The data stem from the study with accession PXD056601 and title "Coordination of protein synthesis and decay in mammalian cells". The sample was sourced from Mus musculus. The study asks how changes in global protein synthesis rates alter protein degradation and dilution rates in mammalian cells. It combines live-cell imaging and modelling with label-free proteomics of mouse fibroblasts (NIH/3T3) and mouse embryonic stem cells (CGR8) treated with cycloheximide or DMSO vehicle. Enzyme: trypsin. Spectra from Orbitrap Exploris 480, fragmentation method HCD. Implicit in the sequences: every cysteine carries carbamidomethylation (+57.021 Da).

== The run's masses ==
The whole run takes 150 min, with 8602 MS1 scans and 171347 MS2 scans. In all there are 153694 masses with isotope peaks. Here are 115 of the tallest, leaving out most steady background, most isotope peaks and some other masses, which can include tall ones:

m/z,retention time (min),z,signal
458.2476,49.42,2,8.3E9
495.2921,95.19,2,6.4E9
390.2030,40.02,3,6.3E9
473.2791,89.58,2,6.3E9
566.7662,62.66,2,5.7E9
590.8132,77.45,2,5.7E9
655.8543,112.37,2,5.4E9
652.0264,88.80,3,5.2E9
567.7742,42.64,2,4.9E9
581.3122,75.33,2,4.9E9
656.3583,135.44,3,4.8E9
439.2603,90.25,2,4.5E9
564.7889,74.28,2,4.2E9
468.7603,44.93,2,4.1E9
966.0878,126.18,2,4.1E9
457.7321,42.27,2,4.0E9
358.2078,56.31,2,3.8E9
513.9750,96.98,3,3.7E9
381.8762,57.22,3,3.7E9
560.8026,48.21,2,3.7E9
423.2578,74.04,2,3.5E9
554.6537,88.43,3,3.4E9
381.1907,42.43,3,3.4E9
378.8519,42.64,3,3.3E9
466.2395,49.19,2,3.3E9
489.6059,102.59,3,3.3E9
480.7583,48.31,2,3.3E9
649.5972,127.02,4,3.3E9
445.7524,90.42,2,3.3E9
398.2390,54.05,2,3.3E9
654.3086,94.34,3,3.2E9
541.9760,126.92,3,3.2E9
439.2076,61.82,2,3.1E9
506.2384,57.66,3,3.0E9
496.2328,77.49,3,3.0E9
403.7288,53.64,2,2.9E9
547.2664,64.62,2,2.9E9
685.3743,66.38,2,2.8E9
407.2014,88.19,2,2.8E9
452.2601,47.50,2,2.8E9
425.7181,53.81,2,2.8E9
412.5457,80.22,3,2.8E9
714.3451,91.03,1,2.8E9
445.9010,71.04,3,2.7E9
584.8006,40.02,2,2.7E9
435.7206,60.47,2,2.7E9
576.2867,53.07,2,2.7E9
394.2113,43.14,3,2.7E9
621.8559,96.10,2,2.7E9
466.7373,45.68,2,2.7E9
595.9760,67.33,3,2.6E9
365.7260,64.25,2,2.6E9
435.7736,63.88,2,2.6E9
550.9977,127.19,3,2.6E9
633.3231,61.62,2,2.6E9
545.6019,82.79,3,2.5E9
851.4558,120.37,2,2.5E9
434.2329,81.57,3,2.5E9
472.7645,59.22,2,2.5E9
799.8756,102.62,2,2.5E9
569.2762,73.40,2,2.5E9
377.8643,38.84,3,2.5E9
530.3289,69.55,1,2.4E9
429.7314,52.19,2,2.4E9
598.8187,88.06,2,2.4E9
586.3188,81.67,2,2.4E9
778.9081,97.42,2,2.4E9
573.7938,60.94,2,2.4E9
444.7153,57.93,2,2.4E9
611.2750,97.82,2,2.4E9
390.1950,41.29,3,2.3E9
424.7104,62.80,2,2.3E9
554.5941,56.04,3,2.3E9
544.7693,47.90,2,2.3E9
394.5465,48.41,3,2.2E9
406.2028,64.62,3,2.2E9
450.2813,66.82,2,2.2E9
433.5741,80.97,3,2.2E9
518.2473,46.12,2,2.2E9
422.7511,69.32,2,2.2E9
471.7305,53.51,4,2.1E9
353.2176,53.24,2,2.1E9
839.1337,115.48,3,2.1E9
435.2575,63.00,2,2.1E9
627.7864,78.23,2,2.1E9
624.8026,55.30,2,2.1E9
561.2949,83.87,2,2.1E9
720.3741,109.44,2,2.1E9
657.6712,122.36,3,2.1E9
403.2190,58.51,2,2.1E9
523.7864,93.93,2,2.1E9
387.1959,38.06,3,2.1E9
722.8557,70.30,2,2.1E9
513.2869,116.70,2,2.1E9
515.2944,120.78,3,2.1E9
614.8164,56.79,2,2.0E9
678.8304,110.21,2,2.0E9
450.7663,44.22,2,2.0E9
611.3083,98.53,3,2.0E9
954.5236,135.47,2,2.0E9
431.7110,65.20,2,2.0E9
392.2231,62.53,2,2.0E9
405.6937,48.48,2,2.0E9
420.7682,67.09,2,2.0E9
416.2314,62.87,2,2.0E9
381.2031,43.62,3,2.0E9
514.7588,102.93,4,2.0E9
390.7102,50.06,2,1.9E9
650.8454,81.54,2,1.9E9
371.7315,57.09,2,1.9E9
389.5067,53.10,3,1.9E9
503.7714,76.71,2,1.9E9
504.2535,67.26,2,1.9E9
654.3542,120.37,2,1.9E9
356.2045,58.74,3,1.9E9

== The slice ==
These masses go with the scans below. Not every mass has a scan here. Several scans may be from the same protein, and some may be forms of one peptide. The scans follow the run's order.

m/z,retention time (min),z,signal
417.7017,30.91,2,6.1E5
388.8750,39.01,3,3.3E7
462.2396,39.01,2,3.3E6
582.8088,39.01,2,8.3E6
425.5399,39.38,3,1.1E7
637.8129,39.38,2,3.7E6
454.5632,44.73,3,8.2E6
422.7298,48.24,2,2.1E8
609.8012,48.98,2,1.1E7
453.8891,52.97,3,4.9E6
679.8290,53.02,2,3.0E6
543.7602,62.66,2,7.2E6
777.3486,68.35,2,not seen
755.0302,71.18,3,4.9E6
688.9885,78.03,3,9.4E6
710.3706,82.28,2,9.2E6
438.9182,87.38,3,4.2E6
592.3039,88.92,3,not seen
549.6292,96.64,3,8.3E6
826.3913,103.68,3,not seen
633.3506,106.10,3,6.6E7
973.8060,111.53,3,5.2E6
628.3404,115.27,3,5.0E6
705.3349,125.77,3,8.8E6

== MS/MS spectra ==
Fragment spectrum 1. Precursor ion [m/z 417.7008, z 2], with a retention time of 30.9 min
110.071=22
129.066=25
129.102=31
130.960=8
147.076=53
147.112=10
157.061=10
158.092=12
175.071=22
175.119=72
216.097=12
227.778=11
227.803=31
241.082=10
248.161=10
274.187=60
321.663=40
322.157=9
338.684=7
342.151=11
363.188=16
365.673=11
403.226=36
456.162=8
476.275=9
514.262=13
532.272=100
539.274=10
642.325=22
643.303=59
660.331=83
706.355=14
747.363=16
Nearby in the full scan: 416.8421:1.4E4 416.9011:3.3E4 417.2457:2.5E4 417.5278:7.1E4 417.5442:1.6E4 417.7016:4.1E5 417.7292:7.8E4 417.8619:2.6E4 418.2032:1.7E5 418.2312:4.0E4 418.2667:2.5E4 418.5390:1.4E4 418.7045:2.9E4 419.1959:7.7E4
Assignments: 175.119: y1; 274.187: y2; 403.226: y3; 532.272: y4; 660.331: y5; 747.363: y6; 175.071: b2; 158.092: y1-NH3; 514.262: y4-H2O; 642.325: y5-H2O; 643.303: y5-NH3; 321.663: y5-H2O^2+; 322.157: y5-NH3^2+; 365.673: y6-NH3^2+; 157.061: b2-H2O; 147.076: a2; 216.097: int SQ
What it could be:
1) SSQEEVR (secure)

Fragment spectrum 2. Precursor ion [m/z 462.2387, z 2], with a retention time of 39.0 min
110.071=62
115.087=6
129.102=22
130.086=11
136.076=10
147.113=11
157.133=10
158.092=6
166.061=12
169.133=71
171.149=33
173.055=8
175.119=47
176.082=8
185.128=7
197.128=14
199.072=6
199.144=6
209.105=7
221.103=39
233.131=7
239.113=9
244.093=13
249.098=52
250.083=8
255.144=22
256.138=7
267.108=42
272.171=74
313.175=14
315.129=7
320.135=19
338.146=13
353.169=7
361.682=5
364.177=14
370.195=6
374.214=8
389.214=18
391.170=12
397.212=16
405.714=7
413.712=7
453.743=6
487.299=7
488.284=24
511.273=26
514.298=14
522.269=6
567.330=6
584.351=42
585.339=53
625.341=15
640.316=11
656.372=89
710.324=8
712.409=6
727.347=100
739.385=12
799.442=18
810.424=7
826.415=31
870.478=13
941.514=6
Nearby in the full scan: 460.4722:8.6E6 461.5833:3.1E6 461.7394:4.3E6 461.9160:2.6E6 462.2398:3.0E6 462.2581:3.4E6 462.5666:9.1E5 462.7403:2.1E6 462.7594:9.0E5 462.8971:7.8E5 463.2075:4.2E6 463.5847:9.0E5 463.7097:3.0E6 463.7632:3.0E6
Assignments: 175.119: y1; 374.214: y3; 511.273: y4; 256.138: y4^2+; 640.316: y5; 727.347: y6; 364.177: y6^2+; 826.415: y7; 413.712: y7^2+; 197.128: b2; 158.092: y1-NH3; 710.324: y6-NH3; 169.133: a2; 110.071: imm. H
What it could be:
1) PVSEHQAR (probable)
Another precursor seems to contribute: EHAALEPR/2 at m/z 461.74, with 267.108: b2; 272.171: y2; 338.146: b3; 514.298: y4; 522.269: b5; 585.339: y5; 656.372: y6

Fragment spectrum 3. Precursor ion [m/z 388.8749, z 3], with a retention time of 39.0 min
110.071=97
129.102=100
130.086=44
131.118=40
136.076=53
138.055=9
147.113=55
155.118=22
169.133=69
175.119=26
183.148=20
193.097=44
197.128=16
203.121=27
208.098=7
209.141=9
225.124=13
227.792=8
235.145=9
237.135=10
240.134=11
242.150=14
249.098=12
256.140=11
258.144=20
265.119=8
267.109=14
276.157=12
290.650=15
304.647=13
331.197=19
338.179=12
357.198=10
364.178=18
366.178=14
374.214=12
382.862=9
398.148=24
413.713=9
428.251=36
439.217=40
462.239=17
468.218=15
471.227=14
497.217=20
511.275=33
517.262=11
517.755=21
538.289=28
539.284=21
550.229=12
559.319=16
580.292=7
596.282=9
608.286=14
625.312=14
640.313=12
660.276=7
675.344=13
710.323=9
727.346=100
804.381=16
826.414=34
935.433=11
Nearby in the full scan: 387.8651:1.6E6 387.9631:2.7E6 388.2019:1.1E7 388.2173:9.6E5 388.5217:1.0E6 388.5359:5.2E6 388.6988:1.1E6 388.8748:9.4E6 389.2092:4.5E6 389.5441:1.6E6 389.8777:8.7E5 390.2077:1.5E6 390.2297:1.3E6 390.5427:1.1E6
Compared with scan 2, the neutral mass is about 241.14 Da heavier. The peaks in common include that scan's y3, y4, y4^2+, y5, y6, y6^2+, y7 and y7^2+.
Assignments: 175.119: y1; 374.214: y3; 511.275: y4; 256.140: y4^2+; 640.313: y5; 727.346: y6; 364.178: y6^2+; 826.414: y7; 413.713: y7^2+; 462.239: y8^2+; 242.150: b2; 710.323: y6-NH3; 517.262: y9-H2O^2+; 517.755: y9-NH3^2+; 225.124: b2-NH3; 110.071: imm. H
What it could be:
1) IQPVSEHQAR (secure)
Another precursor seems to contribute: KVMEHVYEK/3 at m/z 388.20, with 147.113: y1; 276.157: y2; 439.217: y3; 538.289: y4; 625.312: b5; 675.344: y5; 935.433: y7

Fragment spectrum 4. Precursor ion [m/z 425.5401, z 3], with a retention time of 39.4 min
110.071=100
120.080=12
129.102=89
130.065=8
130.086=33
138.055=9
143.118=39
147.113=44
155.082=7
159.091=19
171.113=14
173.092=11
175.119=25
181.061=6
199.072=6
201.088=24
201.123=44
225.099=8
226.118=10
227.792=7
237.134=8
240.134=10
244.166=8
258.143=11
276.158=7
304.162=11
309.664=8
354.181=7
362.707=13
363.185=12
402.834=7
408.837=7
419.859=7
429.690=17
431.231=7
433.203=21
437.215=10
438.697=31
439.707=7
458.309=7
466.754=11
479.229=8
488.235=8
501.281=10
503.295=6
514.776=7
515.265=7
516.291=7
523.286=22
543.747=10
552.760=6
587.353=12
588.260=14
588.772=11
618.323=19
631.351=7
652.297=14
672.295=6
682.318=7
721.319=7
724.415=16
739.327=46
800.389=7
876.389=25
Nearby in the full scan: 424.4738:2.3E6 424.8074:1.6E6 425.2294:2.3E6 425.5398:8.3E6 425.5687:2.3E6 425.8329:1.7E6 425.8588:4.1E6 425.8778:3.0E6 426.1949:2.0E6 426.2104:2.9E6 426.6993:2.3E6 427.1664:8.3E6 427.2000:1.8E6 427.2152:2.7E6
Assignments: 147.113: y1; 276.158: y2; 363.185: y3; 652.297: y6; 739.327: y7; 876.389: y8; 438.697: y8^2+; 488.235: y9^2+; 552.760: y10^2+; 171.113: b2; 129.102: y1-H2O; 130.086: y1-NH3; 258.143: y2-H2O; 173.092: y3-H2O^2+; 721.319: y7-H2O; 429.690: y8-H2O^2+; 479.229: y9-H2O^2+; 543.747: y10-H2O^2+; 143.118: a2; 419.859: parent-NH3^3+; 201.088: int AE; 225.099: int HS; 237.134: int VH; 437.215: int AEVH; 110.071: imm. H
What it could be:
1) VAEVHSGTMSEK (secure)

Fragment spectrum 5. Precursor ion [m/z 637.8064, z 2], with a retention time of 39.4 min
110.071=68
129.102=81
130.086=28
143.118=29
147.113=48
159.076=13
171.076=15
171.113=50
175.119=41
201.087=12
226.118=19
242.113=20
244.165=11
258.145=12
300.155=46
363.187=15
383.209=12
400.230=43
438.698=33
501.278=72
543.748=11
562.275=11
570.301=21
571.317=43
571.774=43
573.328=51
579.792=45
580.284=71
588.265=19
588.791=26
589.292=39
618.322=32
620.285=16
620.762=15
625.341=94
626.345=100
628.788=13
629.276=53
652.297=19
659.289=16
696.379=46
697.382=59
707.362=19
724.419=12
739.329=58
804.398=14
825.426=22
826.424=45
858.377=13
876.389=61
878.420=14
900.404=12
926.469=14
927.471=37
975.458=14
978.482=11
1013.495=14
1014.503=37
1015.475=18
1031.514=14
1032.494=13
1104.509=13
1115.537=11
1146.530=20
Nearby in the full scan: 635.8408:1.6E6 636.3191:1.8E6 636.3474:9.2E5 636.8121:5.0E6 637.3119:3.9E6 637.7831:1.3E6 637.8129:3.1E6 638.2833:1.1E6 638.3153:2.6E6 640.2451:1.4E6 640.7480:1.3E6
Same neutral mass as scan 4, in a different charge state and at about the same time. Shared peaks include that scan's b2, y1, y3, y6, y7, y8 and y8^2+.
Assignments: 147.113: y1; 363.187: y3; 652.297: y6; 739.329: y7; 876.389: y8; 438.698: y8^2+; 975.458: y9; 1104.509: y10; 171.113: b2; 300.155: b3; 129.102: y1-H2O; 130.086: y1-NH3; 258.145: y2-H2O; 858.377: y8-H2O; 543.748: y10-H2O^2+; 143.118: a2; 110.071: imm. H
What it could be:
1) VAEVHSGTMSEK (secure)

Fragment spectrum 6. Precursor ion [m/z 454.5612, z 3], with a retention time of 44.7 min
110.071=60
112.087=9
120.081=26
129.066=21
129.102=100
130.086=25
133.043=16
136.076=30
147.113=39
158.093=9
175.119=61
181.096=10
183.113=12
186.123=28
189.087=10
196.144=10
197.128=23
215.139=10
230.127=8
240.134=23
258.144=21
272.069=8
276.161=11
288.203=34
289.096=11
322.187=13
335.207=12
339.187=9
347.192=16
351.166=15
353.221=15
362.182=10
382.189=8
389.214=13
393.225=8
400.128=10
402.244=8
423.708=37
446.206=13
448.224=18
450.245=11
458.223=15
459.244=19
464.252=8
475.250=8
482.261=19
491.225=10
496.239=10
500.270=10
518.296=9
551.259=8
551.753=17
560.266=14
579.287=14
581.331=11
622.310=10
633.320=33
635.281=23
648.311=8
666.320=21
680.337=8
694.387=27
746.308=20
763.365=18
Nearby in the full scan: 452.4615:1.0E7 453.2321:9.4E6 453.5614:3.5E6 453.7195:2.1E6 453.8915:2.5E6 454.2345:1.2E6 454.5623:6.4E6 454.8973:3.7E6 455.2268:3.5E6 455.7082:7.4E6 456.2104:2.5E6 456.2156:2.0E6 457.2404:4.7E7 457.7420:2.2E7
Assignments: 147.113: y1; 347.192: y3; 475.250: y4; 635.281: y5; 258.144: b2; 500.270: b4; 129.102: y1-H2O; 130.086: y1-NH3; 458.223: y4-NH3; 746.308: y6-NH3; 240.134: b2-H2O; 353.221: b3-H2O; 482.261: b4-H2O; 581.331: b5-H2O; 133.043: imm. C(cam)
What it could be:
1) EKLEVQCQAEK (secure)

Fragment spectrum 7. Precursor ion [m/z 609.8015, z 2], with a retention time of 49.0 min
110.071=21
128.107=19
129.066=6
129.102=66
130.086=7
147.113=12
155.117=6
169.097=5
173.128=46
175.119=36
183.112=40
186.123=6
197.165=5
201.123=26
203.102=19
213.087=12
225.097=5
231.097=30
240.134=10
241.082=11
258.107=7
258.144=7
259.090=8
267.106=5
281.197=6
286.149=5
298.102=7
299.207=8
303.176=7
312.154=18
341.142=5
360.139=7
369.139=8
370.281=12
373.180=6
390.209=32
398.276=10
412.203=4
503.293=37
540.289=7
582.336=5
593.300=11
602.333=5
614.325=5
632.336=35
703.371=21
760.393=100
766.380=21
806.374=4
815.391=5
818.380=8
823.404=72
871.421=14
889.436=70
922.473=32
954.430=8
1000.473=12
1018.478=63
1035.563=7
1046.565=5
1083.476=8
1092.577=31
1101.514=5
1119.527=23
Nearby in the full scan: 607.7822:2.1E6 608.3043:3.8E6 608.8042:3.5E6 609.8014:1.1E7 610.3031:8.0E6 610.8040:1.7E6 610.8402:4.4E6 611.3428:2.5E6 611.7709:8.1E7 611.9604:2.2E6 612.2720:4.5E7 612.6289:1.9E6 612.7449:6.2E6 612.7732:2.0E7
Assignments: 175.119: y1; 303.176: y2; 390.209: y3; 503.293: y4; 632.336: y5; 703.371: y6; 760.393: y7; 889.436: y8; 1018.478: y9; 1119.527: y10; 201.123: b2; 286.149: y2-NH3; 373.180: y3-NH3; 614.325: y5-H2O; 871.421: y8-H2O; 1000.473: y9-H2O; 1101.514: y10-H2O; 183.112: b2-H2O; 312.154: b3-H2O; 173.128: a2; 129.066: int GA; 203.102: int TE-CO; 213.087: int TE-H2O; 231.097: int TE; 241.082: int EE-H2O; 258.107: int EGA; 259.090: int EE; 360.139: int TEE
What it could be:
1) VTEEGAELSQR (secure)

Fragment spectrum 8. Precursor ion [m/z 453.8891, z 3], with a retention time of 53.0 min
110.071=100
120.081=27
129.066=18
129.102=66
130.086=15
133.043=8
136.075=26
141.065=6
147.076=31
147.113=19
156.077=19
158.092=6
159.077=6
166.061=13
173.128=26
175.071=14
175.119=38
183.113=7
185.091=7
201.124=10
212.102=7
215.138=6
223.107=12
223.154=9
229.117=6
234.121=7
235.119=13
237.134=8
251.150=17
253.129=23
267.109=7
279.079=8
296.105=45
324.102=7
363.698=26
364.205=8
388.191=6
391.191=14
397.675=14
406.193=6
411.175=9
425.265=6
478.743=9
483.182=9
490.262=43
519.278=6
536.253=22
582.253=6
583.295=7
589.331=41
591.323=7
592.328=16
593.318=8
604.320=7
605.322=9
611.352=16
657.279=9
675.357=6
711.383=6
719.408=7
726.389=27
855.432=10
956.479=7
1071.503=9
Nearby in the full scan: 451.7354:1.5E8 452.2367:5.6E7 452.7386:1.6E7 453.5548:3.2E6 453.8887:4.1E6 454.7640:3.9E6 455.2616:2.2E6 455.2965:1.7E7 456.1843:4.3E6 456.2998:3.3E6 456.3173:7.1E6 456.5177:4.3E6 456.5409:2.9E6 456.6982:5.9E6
Assignments: 175.119: y1; 391.191: y3; 490.262: y4; 589.331: y5; 726.389: y6; 363.698: y6^2+; 855.432: y7; 956.479: y8; 478.743: y8^2+; 1071.503: y9; 536.253: y9^2+; 175.071: b2; 158.092: y1-NH3; 147.076: a2; 483.182: int DTEH; 110.071: imm. H
What it could be:
1) SSIDTEHVVSER at M+1 (secure)

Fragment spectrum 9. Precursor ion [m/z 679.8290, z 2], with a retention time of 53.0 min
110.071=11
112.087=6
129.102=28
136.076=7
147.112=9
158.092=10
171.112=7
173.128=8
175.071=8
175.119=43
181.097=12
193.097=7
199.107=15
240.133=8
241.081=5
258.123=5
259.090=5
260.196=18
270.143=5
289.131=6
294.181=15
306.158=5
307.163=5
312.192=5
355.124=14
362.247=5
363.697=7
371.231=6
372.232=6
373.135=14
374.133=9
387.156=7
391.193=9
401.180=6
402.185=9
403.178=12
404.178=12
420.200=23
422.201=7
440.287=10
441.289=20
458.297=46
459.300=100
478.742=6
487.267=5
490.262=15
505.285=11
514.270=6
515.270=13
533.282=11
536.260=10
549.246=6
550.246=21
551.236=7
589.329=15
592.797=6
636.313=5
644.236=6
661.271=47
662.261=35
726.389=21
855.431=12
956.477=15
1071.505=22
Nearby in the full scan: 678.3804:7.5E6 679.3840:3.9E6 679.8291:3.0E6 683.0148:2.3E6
Assignments: 175.119: y1; 391.193: y3; 490.262: y4; 589.329: y5; 726.389: y6; 363.697: y6^2+; 855.431: y7; 956.477: y8; 478.742: y8^2+; 1071.505: y9; 536.260: y9^2+; 592.797: y10^2+; 636.313: y11^2+; 175.071: b2; 403.178: b4; 158.092: y1-NH3; 270.143: b3-H2O; 110.071: imm. H; 112.087: imm. R-NH3
What it could be:
1) SSIDTEHVVSER (secure)

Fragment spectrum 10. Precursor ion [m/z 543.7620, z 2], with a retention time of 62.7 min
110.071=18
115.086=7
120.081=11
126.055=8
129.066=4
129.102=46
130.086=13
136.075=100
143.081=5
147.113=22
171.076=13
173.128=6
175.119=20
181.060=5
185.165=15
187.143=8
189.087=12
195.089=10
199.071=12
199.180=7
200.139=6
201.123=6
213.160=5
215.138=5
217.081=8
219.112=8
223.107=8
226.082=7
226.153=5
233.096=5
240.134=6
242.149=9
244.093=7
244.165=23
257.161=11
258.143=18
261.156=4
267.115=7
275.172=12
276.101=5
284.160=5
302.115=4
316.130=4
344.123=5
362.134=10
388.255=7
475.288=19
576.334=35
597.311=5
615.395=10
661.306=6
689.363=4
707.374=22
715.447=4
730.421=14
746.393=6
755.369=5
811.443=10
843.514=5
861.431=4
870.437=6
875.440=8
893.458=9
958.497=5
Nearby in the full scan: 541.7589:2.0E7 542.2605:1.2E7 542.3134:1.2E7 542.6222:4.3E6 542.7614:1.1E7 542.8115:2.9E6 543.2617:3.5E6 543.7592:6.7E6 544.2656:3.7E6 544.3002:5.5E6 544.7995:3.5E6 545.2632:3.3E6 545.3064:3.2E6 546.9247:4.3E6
Assignments: 147.113: y1; 275.172: y2; 388.255: y3; 475.288: y4; 576.334: y5; 707.374: y6; 870.437: y7; 217.081: b2; 129.102: y1-H2O; 130.086: y1-NH3; 257.161: y2-H2O; 258.143: y2-NH3; 689.363: y6-H2O; 199.071: b2-H2O; 362.134: b3-H2O; 189.087: a2; 173.128: int SL-CO; 201.123: int SL; 233.096: int MT; 242.149: int LQ; 136.075: imm. Y
What it could be:
1) ESYMTSLQK (secure)

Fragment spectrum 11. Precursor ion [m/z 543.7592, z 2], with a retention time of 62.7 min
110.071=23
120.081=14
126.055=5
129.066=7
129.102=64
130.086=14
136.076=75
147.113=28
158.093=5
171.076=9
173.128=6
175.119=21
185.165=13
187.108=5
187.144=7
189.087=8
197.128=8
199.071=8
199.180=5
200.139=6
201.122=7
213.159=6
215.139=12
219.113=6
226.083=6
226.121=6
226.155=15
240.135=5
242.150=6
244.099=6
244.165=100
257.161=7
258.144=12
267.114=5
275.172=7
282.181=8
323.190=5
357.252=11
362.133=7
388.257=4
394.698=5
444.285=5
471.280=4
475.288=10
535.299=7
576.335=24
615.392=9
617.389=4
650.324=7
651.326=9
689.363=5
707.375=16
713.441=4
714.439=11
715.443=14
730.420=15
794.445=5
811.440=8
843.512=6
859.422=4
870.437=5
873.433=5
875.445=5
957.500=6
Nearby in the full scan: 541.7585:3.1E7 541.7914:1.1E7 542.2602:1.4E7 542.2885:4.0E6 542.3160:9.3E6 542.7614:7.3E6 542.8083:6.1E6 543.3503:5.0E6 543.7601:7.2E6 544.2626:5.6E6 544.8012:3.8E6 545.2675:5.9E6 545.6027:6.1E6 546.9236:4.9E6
Same precursor as scan 10 and at about the same time. The peaks in common include that scan's y1, y2, y3, y4, y5, y6 and y7.
Assignments: 147.113: y1; 275.172: y2; 388.257: y3; 475.288: y4; 576.335: y5; 707.375: y6; 870.437: y7; 129.102: y1-H2O; 130.086: y1-NH3; 257.161: y2-H2O; 258.144: y2-NH3; 689.363: y6-H2O; 199.071: b2-H2O; 362.133: b3-H2O; 189.087: a2; 136.076: imm. Y
What it could be:
1) ESYMTSLQK (secure)

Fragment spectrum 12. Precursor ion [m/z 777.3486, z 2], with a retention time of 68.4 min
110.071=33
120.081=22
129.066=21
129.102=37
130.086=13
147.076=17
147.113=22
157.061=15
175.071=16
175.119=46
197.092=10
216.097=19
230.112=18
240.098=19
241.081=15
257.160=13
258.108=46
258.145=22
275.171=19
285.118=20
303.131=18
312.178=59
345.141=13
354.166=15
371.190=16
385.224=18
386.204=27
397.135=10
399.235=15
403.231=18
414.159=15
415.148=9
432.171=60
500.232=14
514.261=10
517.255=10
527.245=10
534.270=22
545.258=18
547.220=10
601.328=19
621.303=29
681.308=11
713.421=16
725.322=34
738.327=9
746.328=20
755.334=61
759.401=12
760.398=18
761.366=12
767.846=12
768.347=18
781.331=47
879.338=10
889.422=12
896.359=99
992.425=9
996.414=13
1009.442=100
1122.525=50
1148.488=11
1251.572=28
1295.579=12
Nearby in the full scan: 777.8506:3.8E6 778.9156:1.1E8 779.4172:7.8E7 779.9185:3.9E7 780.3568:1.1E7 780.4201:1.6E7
Assignments: 147.113: y1; 275.171: y2; 403.231: y3; 534.270: y4; 621.303: y5; 781.331: y6; 896.359: y7; 1009.442: y8; 1122.525: y9; 1251.572: y10; 175.071: b2; 303.131: b3; 432.171: b4; 545.258: b5; 129.102: y1-H2O; 130.086: y1-NH3; 257.160: y2-H2O; 258.145: y2-NH3; 386.204: y3-NH3; 879.338: y7-NH3; 992.425: y8-NH3; 681.308: y11-H2O^2+; 725.322: y12-NH3^2+; 157.061: b2-H2O; 285.118: b3-H2O; 414.159: b4-H2O; 415.148: b4-NH3; 527.245: b5-H2O; 147.076: a2; 768.347: parent-H2O^2+; 216.097: int SQ; 230.112: int QE-CO; 240.098: int QE-H2O; 258.108: int QE; 345.141: int SQE; 371.190: int QEL
What it could be:
1) SSQELLDCSMQQK (secure)

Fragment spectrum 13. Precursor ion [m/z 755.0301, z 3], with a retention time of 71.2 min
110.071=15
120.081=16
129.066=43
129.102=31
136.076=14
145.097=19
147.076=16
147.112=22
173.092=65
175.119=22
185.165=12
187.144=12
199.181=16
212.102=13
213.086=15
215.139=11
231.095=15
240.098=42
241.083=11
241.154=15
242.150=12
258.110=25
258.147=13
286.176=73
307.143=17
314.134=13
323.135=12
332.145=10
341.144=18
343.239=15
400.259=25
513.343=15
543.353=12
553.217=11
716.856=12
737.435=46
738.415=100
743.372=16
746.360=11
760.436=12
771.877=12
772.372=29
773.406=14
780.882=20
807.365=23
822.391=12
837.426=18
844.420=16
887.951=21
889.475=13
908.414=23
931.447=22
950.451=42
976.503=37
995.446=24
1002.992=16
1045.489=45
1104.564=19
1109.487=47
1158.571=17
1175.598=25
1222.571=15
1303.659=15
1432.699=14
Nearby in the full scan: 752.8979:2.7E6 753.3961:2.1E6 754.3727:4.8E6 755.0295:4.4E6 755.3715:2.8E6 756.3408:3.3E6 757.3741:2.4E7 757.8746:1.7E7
Assignments: 147.112: y1; 760.436: y6; 889.475: y7; 976.503: y8; 1104.564: y9; 1175.598: y10; 1303.659: y11; 1432.699: y12; 716.856: y12^2+; 780.882: y13^2+; 837.426: y14^2+; 887.951: y15^2+; 1002.992: y17^2+; 258.110: b2; 129.102: y1-H2O; 258.147: y2-NH3; 1158.571: y10-NH3; 771.877: y13-H2O^2+; 772.372: y13-NH3^2+; 240.098: b2-H2O; 241.083: b2-NH3; 341.144: b3-H2O; 314.134: int TET-H2O; 332.145: int TET
What it could be:
1) EQTETIQEQAQSETDRLQK at M+1 (secure)

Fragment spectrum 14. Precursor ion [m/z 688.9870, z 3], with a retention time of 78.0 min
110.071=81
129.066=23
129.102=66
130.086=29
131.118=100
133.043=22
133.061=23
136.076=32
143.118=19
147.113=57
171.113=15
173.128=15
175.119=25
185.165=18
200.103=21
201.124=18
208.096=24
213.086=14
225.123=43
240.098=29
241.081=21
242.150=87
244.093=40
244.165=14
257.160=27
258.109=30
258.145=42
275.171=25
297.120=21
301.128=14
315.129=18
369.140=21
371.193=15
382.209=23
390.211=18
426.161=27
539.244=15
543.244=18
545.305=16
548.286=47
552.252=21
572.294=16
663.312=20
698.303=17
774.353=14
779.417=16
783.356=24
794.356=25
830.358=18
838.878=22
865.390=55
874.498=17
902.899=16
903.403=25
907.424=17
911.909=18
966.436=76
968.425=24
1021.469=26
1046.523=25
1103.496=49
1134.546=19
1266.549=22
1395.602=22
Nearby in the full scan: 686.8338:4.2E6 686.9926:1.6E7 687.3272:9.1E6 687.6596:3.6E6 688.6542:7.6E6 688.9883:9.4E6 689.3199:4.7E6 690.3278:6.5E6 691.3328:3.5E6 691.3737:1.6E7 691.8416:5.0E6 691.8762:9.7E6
Assignments: 147.113: y1; 275.171: y2; 548.286: y4; 663.312: y5; 794.356: y6; 865.390: y7; 966.436: y8; 1103.496: y9; 552.252: y9^2+; 1266.549: y10; 1395.602: y11; 698.303: y11^2+; 783.356: y13^2+; 911.909: y15^2+; 242.150: b2; 371.193: b3; 129.102: y1-H2O; 130.086: y1-NH3; 257.160: y2-H2O; 258.145: y2-NH3; 543.244: y9-H2O^2+; 774.353: y13-H2O^2+; 838.878: y14-NH3^2+; 902.899: y15-H2O^2+; 225.123: b2-NH3; 539.244: b5-NH3; 143.118: int GI-CO; 171.113: int GI; 240.098: int QE-H2O; 258.109: int QE; 297.120: int EQG-H2O; 301.128: int YH; 315.129: int EQG; 110.071: imm. H; 133.043: imm. C(cam); 136.076: imm. Y; 903.403: y15-H2O^2+ 13C
What it could be:
1) IQEQGIEYHTAMDCLQK at M+1 (secure)

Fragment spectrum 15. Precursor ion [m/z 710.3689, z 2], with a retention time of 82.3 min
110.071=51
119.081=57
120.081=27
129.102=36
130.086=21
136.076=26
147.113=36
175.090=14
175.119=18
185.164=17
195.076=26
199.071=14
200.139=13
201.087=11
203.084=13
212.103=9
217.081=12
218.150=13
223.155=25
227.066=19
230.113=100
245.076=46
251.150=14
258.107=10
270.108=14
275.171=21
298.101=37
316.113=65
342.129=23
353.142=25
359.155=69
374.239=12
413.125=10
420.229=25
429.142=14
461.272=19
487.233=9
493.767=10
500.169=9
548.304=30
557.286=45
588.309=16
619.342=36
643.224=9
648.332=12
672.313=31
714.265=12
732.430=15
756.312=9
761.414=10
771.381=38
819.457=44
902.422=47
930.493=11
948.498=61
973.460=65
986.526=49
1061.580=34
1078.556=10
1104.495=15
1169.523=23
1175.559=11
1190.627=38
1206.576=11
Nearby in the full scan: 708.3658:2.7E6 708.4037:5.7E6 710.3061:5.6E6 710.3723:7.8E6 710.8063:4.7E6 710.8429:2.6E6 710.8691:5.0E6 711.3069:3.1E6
Assignments: 147.113: y1; 218.150: y2; 275.171: y3; 374.239: y4; 461.272: y5; 548.304: y6; 619.342: y7; 732.430: y8; 819.457: y9; 948.498: y10; 1061.580: y11; 1190.627: y12; 230.113: b2; 359.155: b3; 129.102: y1-H2O; 130.086: y1-NH3; 200.139: y2-H2O; 930.493: y10-H2O; 212.103: b2-H2O; 342.129: b3-NH3
What it could be:
1) TQEIESLASSVGAK (secure)
Another precursor seems to contribute: EDAMAMVDHCLK/2 at m/z 710.31, with 245.076: b2; 316.113: b3; 420.229: y3; 557.286: y4; 672.313: y5; 771.381: y6; 902.422: y7; 973.460: y8; 1104.495: y9

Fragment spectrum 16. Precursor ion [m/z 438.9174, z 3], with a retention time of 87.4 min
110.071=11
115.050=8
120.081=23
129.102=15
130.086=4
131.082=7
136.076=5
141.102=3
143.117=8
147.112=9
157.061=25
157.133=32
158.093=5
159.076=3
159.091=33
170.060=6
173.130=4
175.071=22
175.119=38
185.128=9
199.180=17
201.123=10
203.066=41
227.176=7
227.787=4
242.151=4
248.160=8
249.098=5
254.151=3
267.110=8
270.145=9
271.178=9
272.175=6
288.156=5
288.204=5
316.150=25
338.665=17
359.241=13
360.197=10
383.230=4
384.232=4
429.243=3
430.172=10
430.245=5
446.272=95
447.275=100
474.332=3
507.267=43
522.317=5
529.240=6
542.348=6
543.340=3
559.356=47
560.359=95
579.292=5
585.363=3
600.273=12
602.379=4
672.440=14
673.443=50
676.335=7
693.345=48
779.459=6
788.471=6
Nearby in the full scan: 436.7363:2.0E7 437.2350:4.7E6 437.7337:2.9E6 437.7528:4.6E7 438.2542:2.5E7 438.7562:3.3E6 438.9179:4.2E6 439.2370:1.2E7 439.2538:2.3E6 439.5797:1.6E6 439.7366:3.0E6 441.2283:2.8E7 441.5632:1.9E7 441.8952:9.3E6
Assignments: 147.112: y1; 248.160: y2; 474.332: y4; 602.379: y5; 267.110: b2; 430.172: b3; 529.240: b4; 600.273: b5; 129.102: y1-H2O; 130.086: y1-NH3; 585.363: y5-NH3; 249.098: b2-H2O; 110.071: imm. H; 136.076: imm. Y
What it could be:
1) EHYVAIQLLTK (probable)
Another precursor seems to contribute: SDLLSAIR/2 at m/z 437.75, with 175.119: y1; 203.066: b2; 288.204: y2; 316.150: b3; 359.241: y3; 446.272: y4; 559.356: y5; 672.440: y6

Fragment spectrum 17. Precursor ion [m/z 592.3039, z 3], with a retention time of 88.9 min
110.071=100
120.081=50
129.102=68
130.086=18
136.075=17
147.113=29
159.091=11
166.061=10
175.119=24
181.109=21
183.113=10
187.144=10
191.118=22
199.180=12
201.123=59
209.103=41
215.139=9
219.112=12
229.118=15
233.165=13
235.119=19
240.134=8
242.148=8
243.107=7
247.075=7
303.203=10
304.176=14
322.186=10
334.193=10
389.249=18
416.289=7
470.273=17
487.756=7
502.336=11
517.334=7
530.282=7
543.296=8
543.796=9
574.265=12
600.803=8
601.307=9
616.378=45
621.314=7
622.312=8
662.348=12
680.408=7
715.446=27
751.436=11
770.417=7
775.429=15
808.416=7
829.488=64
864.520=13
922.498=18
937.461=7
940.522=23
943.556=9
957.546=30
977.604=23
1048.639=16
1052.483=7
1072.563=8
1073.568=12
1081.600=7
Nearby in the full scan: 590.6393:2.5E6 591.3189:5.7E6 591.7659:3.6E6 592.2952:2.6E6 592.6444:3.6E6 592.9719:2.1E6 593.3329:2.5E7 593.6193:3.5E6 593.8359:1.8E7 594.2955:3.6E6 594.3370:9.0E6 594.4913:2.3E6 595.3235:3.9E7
Assignments: 175.119: y1; 662.348: y6; 775.429: y7; 922.498: y8; 530.282: y9^2+; 600.803: b10^2+; 240.134: b2-H2O; 110.071: imm. H; 120.081: imm. F; 601.307: b10^2+ 13C
What it could be:
1) EKTDEIHFLSDTLAR (probable)

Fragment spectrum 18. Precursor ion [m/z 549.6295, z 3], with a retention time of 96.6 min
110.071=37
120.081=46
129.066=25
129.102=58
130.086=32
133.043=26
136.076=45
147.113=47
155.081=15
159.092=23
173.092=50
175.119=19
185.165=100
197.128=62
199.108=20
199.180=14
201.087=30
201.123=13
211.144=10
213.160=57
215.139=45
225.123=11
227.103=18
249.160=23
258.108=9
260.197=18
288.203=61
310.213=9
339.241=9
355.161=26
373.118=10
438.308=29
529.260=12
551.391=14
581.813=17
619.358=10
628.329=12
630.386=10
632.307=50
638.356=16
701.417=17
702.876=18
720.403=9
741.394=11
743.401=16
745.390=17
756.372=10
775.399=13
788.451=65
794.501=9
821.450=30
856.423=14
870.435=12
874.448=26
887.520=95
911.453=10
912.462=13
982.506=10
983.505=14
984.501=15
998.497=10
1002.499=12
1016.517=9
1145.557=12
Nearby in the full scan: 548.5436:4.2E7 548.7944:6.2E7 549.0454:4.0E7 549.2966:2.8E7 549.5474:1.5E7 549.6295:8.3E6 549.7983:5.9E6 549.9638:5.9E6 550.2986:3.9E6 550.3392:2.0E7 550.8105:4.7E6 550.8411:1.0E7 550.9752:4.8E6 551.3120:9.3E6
Assignments: 147.113: y1; 260.197: y2; 581.813: y9^2+; 638.356: y10^2+; 702.876: y11^2+; 983.505: b8; 129.102: y1-H2O; 130.086: y1-NH3; 225.123: b2-H2O; 215.139: a2; 120.081: imm. F; 984.501: b8 13C
What it could be:
1) EIEIDRLNEQFIK (secure)
Another precursor seems to contribute: KPLVLCGDLNVAHEEIDLR/4 at m/z 548.54, with 175.119: y1; 288.203: y2; 339.241: b3; 438.308: b4; 551.391: b5; 911.453: y7

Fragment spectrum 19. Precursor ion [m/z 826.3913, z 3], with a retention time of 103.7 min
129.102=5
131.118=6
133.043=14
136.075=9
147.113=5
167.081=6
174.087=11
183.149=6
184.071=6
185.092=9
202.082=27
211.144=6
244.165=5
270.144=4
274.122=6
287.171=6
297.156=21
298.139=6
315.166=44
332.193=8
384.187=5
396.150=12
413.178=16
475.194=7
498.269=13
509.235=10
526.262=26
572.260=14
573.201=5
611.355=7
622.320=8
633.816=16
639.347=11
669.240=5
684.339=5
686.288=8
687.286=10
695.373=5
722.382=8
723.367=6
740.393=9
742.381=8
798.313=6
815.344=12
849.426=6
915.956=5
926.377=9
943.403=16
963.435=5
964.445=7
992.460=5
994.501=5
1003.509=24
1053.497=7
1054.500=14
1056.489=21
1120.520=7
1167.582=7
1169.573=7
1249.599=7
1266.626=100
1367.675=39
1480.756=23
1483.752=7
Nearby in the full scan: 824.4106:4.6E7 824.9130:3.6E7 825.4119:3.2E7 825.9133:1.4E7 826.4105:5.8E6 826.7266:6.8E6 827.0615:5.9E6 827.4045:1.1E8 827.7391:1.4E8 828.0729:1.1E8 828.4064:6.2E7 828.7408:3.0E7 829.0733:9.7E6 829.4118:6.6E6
Assignments: 147.113: y1; 1483.752: y14; 742.381: y14^2+; 915.956: y17^2+; 129.102: y1-H2O; 136.075: imm. Y
What it could be:
1) AMDESIPSYPGTAIATHDSIWSK (uncertain)

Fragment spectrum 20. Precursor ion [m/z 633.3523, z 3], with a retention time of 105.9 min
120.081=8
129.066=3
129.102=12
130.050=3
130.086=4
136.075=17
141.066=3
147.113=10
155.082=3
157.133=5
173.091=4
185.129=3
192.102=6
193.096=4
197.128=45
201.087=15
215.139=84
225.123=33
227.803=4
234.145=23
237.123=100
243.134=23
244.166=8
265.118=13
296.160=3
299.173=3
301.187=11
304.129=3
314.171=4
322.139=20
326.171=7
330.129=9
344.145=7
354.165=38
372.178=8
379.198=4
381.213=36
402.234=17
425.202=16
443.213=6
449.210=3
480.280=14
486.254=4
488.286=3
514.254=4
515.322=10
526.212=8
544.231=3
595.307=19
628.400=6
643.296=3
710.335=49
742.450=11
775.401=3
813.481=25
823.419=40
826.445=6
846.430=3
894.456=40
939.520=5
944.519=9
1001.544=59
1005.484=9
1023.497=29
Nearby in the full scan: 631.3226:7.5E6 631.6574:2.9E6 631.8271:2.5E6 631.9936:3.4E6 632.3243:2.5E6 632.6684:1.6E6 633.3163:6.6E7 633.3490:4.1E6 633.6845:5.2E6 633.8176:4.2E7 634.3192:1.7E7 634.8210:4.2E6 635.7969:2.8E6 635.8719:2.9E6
Assignments: 147.113: y1; 244.166: y2; 488.286: y4; 775.401: y7; 846.430: y8; 314.171: b5^2+; 826.445: b7; 939.520: b8; 129.102: y1-H2O; 130.086: y1-NH3; 379.198: y7-H2O^2+; 120.081: b2-NH3^2+
What it could be:
1) VRELEQALLASAEPFPK (probable)
Another precursor seems to contribute: ELEALDDVFSK/2 at m/z 633.32, with 234.145: y2; 243.134: b2; 372.178: b3; 381.213: y3; 443.213: b4; 480.280: y4; 595.307: y5; 710.335: y6; 823.419: y7; 894.456: y8; 1023.497: y9

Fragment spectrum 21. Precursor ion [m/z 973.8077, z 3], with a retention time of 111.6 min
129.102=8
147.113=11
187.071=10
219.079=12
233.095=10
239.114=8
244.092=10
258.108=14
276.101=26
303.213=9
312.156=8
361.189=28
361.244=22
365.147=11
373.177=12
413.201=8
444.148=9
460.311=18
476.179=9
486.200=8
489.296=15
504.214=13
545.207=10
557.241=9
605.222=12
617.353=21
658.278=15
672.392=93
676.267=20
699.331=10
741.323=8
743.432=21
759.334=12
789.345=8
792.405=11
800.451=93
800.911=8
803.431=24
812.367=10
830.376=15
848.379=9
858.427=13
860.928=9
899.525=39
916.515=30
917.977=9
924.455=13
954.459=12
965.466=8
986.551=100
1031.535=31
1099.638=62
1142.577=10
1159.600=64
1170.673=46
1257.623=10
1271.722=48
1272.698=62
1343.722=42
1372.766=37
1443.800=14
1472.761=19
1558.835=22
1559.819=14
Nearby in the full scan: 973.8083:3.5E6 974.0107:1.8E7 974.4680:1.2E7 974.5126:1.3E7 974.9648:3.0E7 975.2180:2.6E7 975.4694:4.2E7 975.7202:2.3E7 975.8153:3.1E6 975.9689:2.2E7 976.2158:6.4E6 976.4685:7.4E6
Assignments: 147.113: y1; 361.244: y3; 187.071: b2; 258.108: b3; 129.102: y1-H2O; 800.451: y7-NH3
What it could be:
1) DAAIQTDLQSESSQEEVRDTINQLTK (uncertain)
Another precursor seems to contribute: MSGIDATTALSVGAPDVTLK/2 at m/z 974.01, with 219.079: b2; 276.101: b3; 460.311: y4; 504.214: b5; 672.392: y6; 743.432: y7; 848.379: b9; 986.551: y10; 1099.638: y11; 1170.673: y12; 1271.722: y13; 1372.766: y14; 1443.800: y15; 1558.835: y16

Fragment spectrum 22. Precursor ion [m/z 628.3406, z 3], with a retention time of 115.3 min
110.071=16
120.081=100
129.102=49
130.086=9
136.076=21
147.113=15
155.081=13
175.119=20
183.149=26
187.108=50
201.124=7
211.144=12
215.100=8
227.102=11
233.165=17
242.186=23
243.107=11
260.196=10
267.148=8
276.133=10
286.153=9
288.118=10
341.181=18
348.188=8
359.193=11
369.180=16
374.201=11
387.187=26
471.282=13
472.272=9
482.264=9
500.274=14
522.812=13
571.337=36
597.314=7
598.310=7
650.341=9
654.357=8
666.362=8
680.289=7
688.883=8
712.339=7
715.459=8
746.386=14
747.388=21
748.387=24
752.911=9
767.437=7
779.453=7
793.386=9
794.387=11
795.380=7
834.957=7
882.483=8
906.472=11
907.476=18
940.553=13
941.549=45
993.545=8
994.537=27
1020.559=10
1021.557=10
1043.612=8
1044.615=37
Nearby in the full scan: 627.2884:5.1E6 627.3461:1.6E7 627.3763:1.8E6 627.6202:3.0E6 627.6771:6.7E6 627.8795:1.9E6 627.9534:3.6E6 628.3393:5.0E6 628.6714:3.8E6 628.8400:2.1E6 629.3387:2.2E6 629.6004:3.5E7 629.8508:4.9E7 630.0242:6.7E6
Assignments: 147.113: y1; 260.196: y2; 654.357: y5; 767.437: y6; 834.957: y13^2+; 215.100: b2; 748.387: b12^2+; 129.102: y1-H2O; 130.086: y1-NH3; 242.186: y2-H2O; 688.883: y11-NH3^2+; 752.911: y12-NH3^2+; 187.108: a2; 110.071: imm. H; 120.081: imm. F
What it could be:
1) DVFQQEIQKLEHQLK (probable)

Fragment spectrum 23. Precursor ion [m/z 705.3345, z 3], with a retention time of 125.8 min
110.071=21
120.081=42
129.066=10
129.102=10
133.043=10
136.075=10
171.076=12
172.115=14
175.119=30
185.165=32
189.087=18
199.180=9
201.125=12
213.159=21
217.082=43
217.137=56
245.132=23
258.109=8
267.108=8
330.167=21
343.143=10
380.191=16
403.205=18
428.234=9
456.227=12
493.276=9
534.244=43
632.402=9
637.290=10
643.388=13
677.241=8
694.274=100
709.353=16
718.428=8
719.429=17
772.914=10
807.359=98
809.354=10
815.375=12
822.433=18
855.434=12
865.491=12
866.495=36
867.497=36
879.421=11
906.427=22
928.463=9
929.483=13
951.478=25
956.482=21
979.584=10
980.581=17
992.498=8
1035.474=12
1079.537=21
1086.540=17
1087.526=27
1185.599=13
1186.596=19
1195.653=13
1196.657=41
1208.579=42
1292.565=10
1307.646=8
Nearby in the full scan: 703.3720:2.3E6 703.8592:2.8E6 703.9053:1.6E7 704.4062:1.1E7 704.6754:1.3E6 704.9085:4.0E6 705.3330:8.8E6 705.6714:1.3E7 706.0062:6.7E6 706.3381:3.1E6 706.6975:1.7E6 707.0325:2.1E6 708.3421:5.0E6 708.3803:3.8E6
Assignments: 175.119: y1; 403.205: y3; 534.244: y4; 694.274: y5; 807.359: y6; 906.427: y7; 1035.474: y8; 1292.565: y10; 217.082: b2; 330.167: b3; 709.353: b6; 822.433: b7; 951.478: b8; 1079.537: b9; 1208.579: b10; 1307.646: b11; 189.087: a2; 185.165: int VL-CO; 213.159: int VL; 258.109: int EQ; 267.108: int EH; 380.191: int IEH; 493.276: int IIEH; 110.071: imm. H; 133.043: imm. C(cam)
What it could be:
1) TDIIEHLEQEVLCMNNR (secure)

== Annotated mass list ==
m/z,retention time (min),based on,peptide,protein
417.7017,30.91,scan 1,SSQEEVR,Akap9 (or a close relative)
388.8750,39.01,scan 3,IQPVSEHQAR,Akap9
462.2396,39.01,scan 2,PVSEHQAR,Akap9
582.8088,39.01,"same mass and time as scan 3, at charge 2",IQPVSEHQAR,Akap9
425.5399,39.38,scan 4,VAEVHSGTMSEK,Akap9
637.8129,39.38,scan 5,VAEVHSGTMSEK,Akap9
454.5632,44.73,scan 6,EKLEVQCQAEK,Akap9
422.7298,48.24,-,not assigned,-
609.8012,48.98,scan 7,VTEEGAELSQR,Akap9
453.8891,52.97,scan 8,SSIDTEHVVSER at M+1,Akap9
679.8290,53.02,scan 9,SSIDTEHVVSER,Akap9
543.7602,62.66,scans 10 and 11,ESYMTSLQK,Akap9
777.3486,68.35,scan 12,SSQELLDCSMQQK,Akap9
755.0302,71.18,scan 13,EQTETIQEQAQSETDRLQK at M+1,Akap9
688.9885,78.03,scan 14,IQEQGIEYHTAMDCLQK at M+1,Akap9
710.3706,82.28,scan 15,TQEIESLASSVGAK,Akap9
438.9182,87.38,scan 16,EHYVAIQLLTK,Akap9
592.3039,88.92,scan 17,EKTDEIHFLSDTLAR,Akap9
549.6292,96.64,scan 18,EIEIDRLNEQFIK,Akap9
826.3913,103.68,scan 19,AMDESIPSYPGTAIATHDSIWSK (uncertain),"Akap9, if the peptide is right"
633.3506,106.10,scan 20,VRELEQALLASAEPFPK,Akap9
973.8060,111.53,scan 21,DAAIQTDLQSESSQEEVRDTINQLTK (uncertain),"Akap9, if the peptide is right"
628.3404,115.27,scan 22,DVFQQEIQKLEHQLK,Akap9
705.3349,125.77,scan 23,TDIIEHLEQEVLCMNNR,Akap9

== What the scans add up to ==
- Scans 1, 2, 3, 4, 5, 6, 7, 8, 9, 10, 11, 12, 13, 14, 15, 16, 17, 18, 20, 22 and 23: 18 peptides of A-kinase anchor protein 9 (Akap9, Q70FJ1). These scans cover residues 1602-1613, 1774-1784, 1902-1918, 1964-1974, 2041-2055, 2060-2069, 2113-2129, 2251-2263, 2454-2467, 2476-2494, 2570-2581, 2626-2634, 2716-2722, 2760-2770, 2961-2977, 3010-3022 and 3089-3103 of its 3797 residues. 1 of the peptides could also come from a close relative. Scans 19 and 21 may belong here too.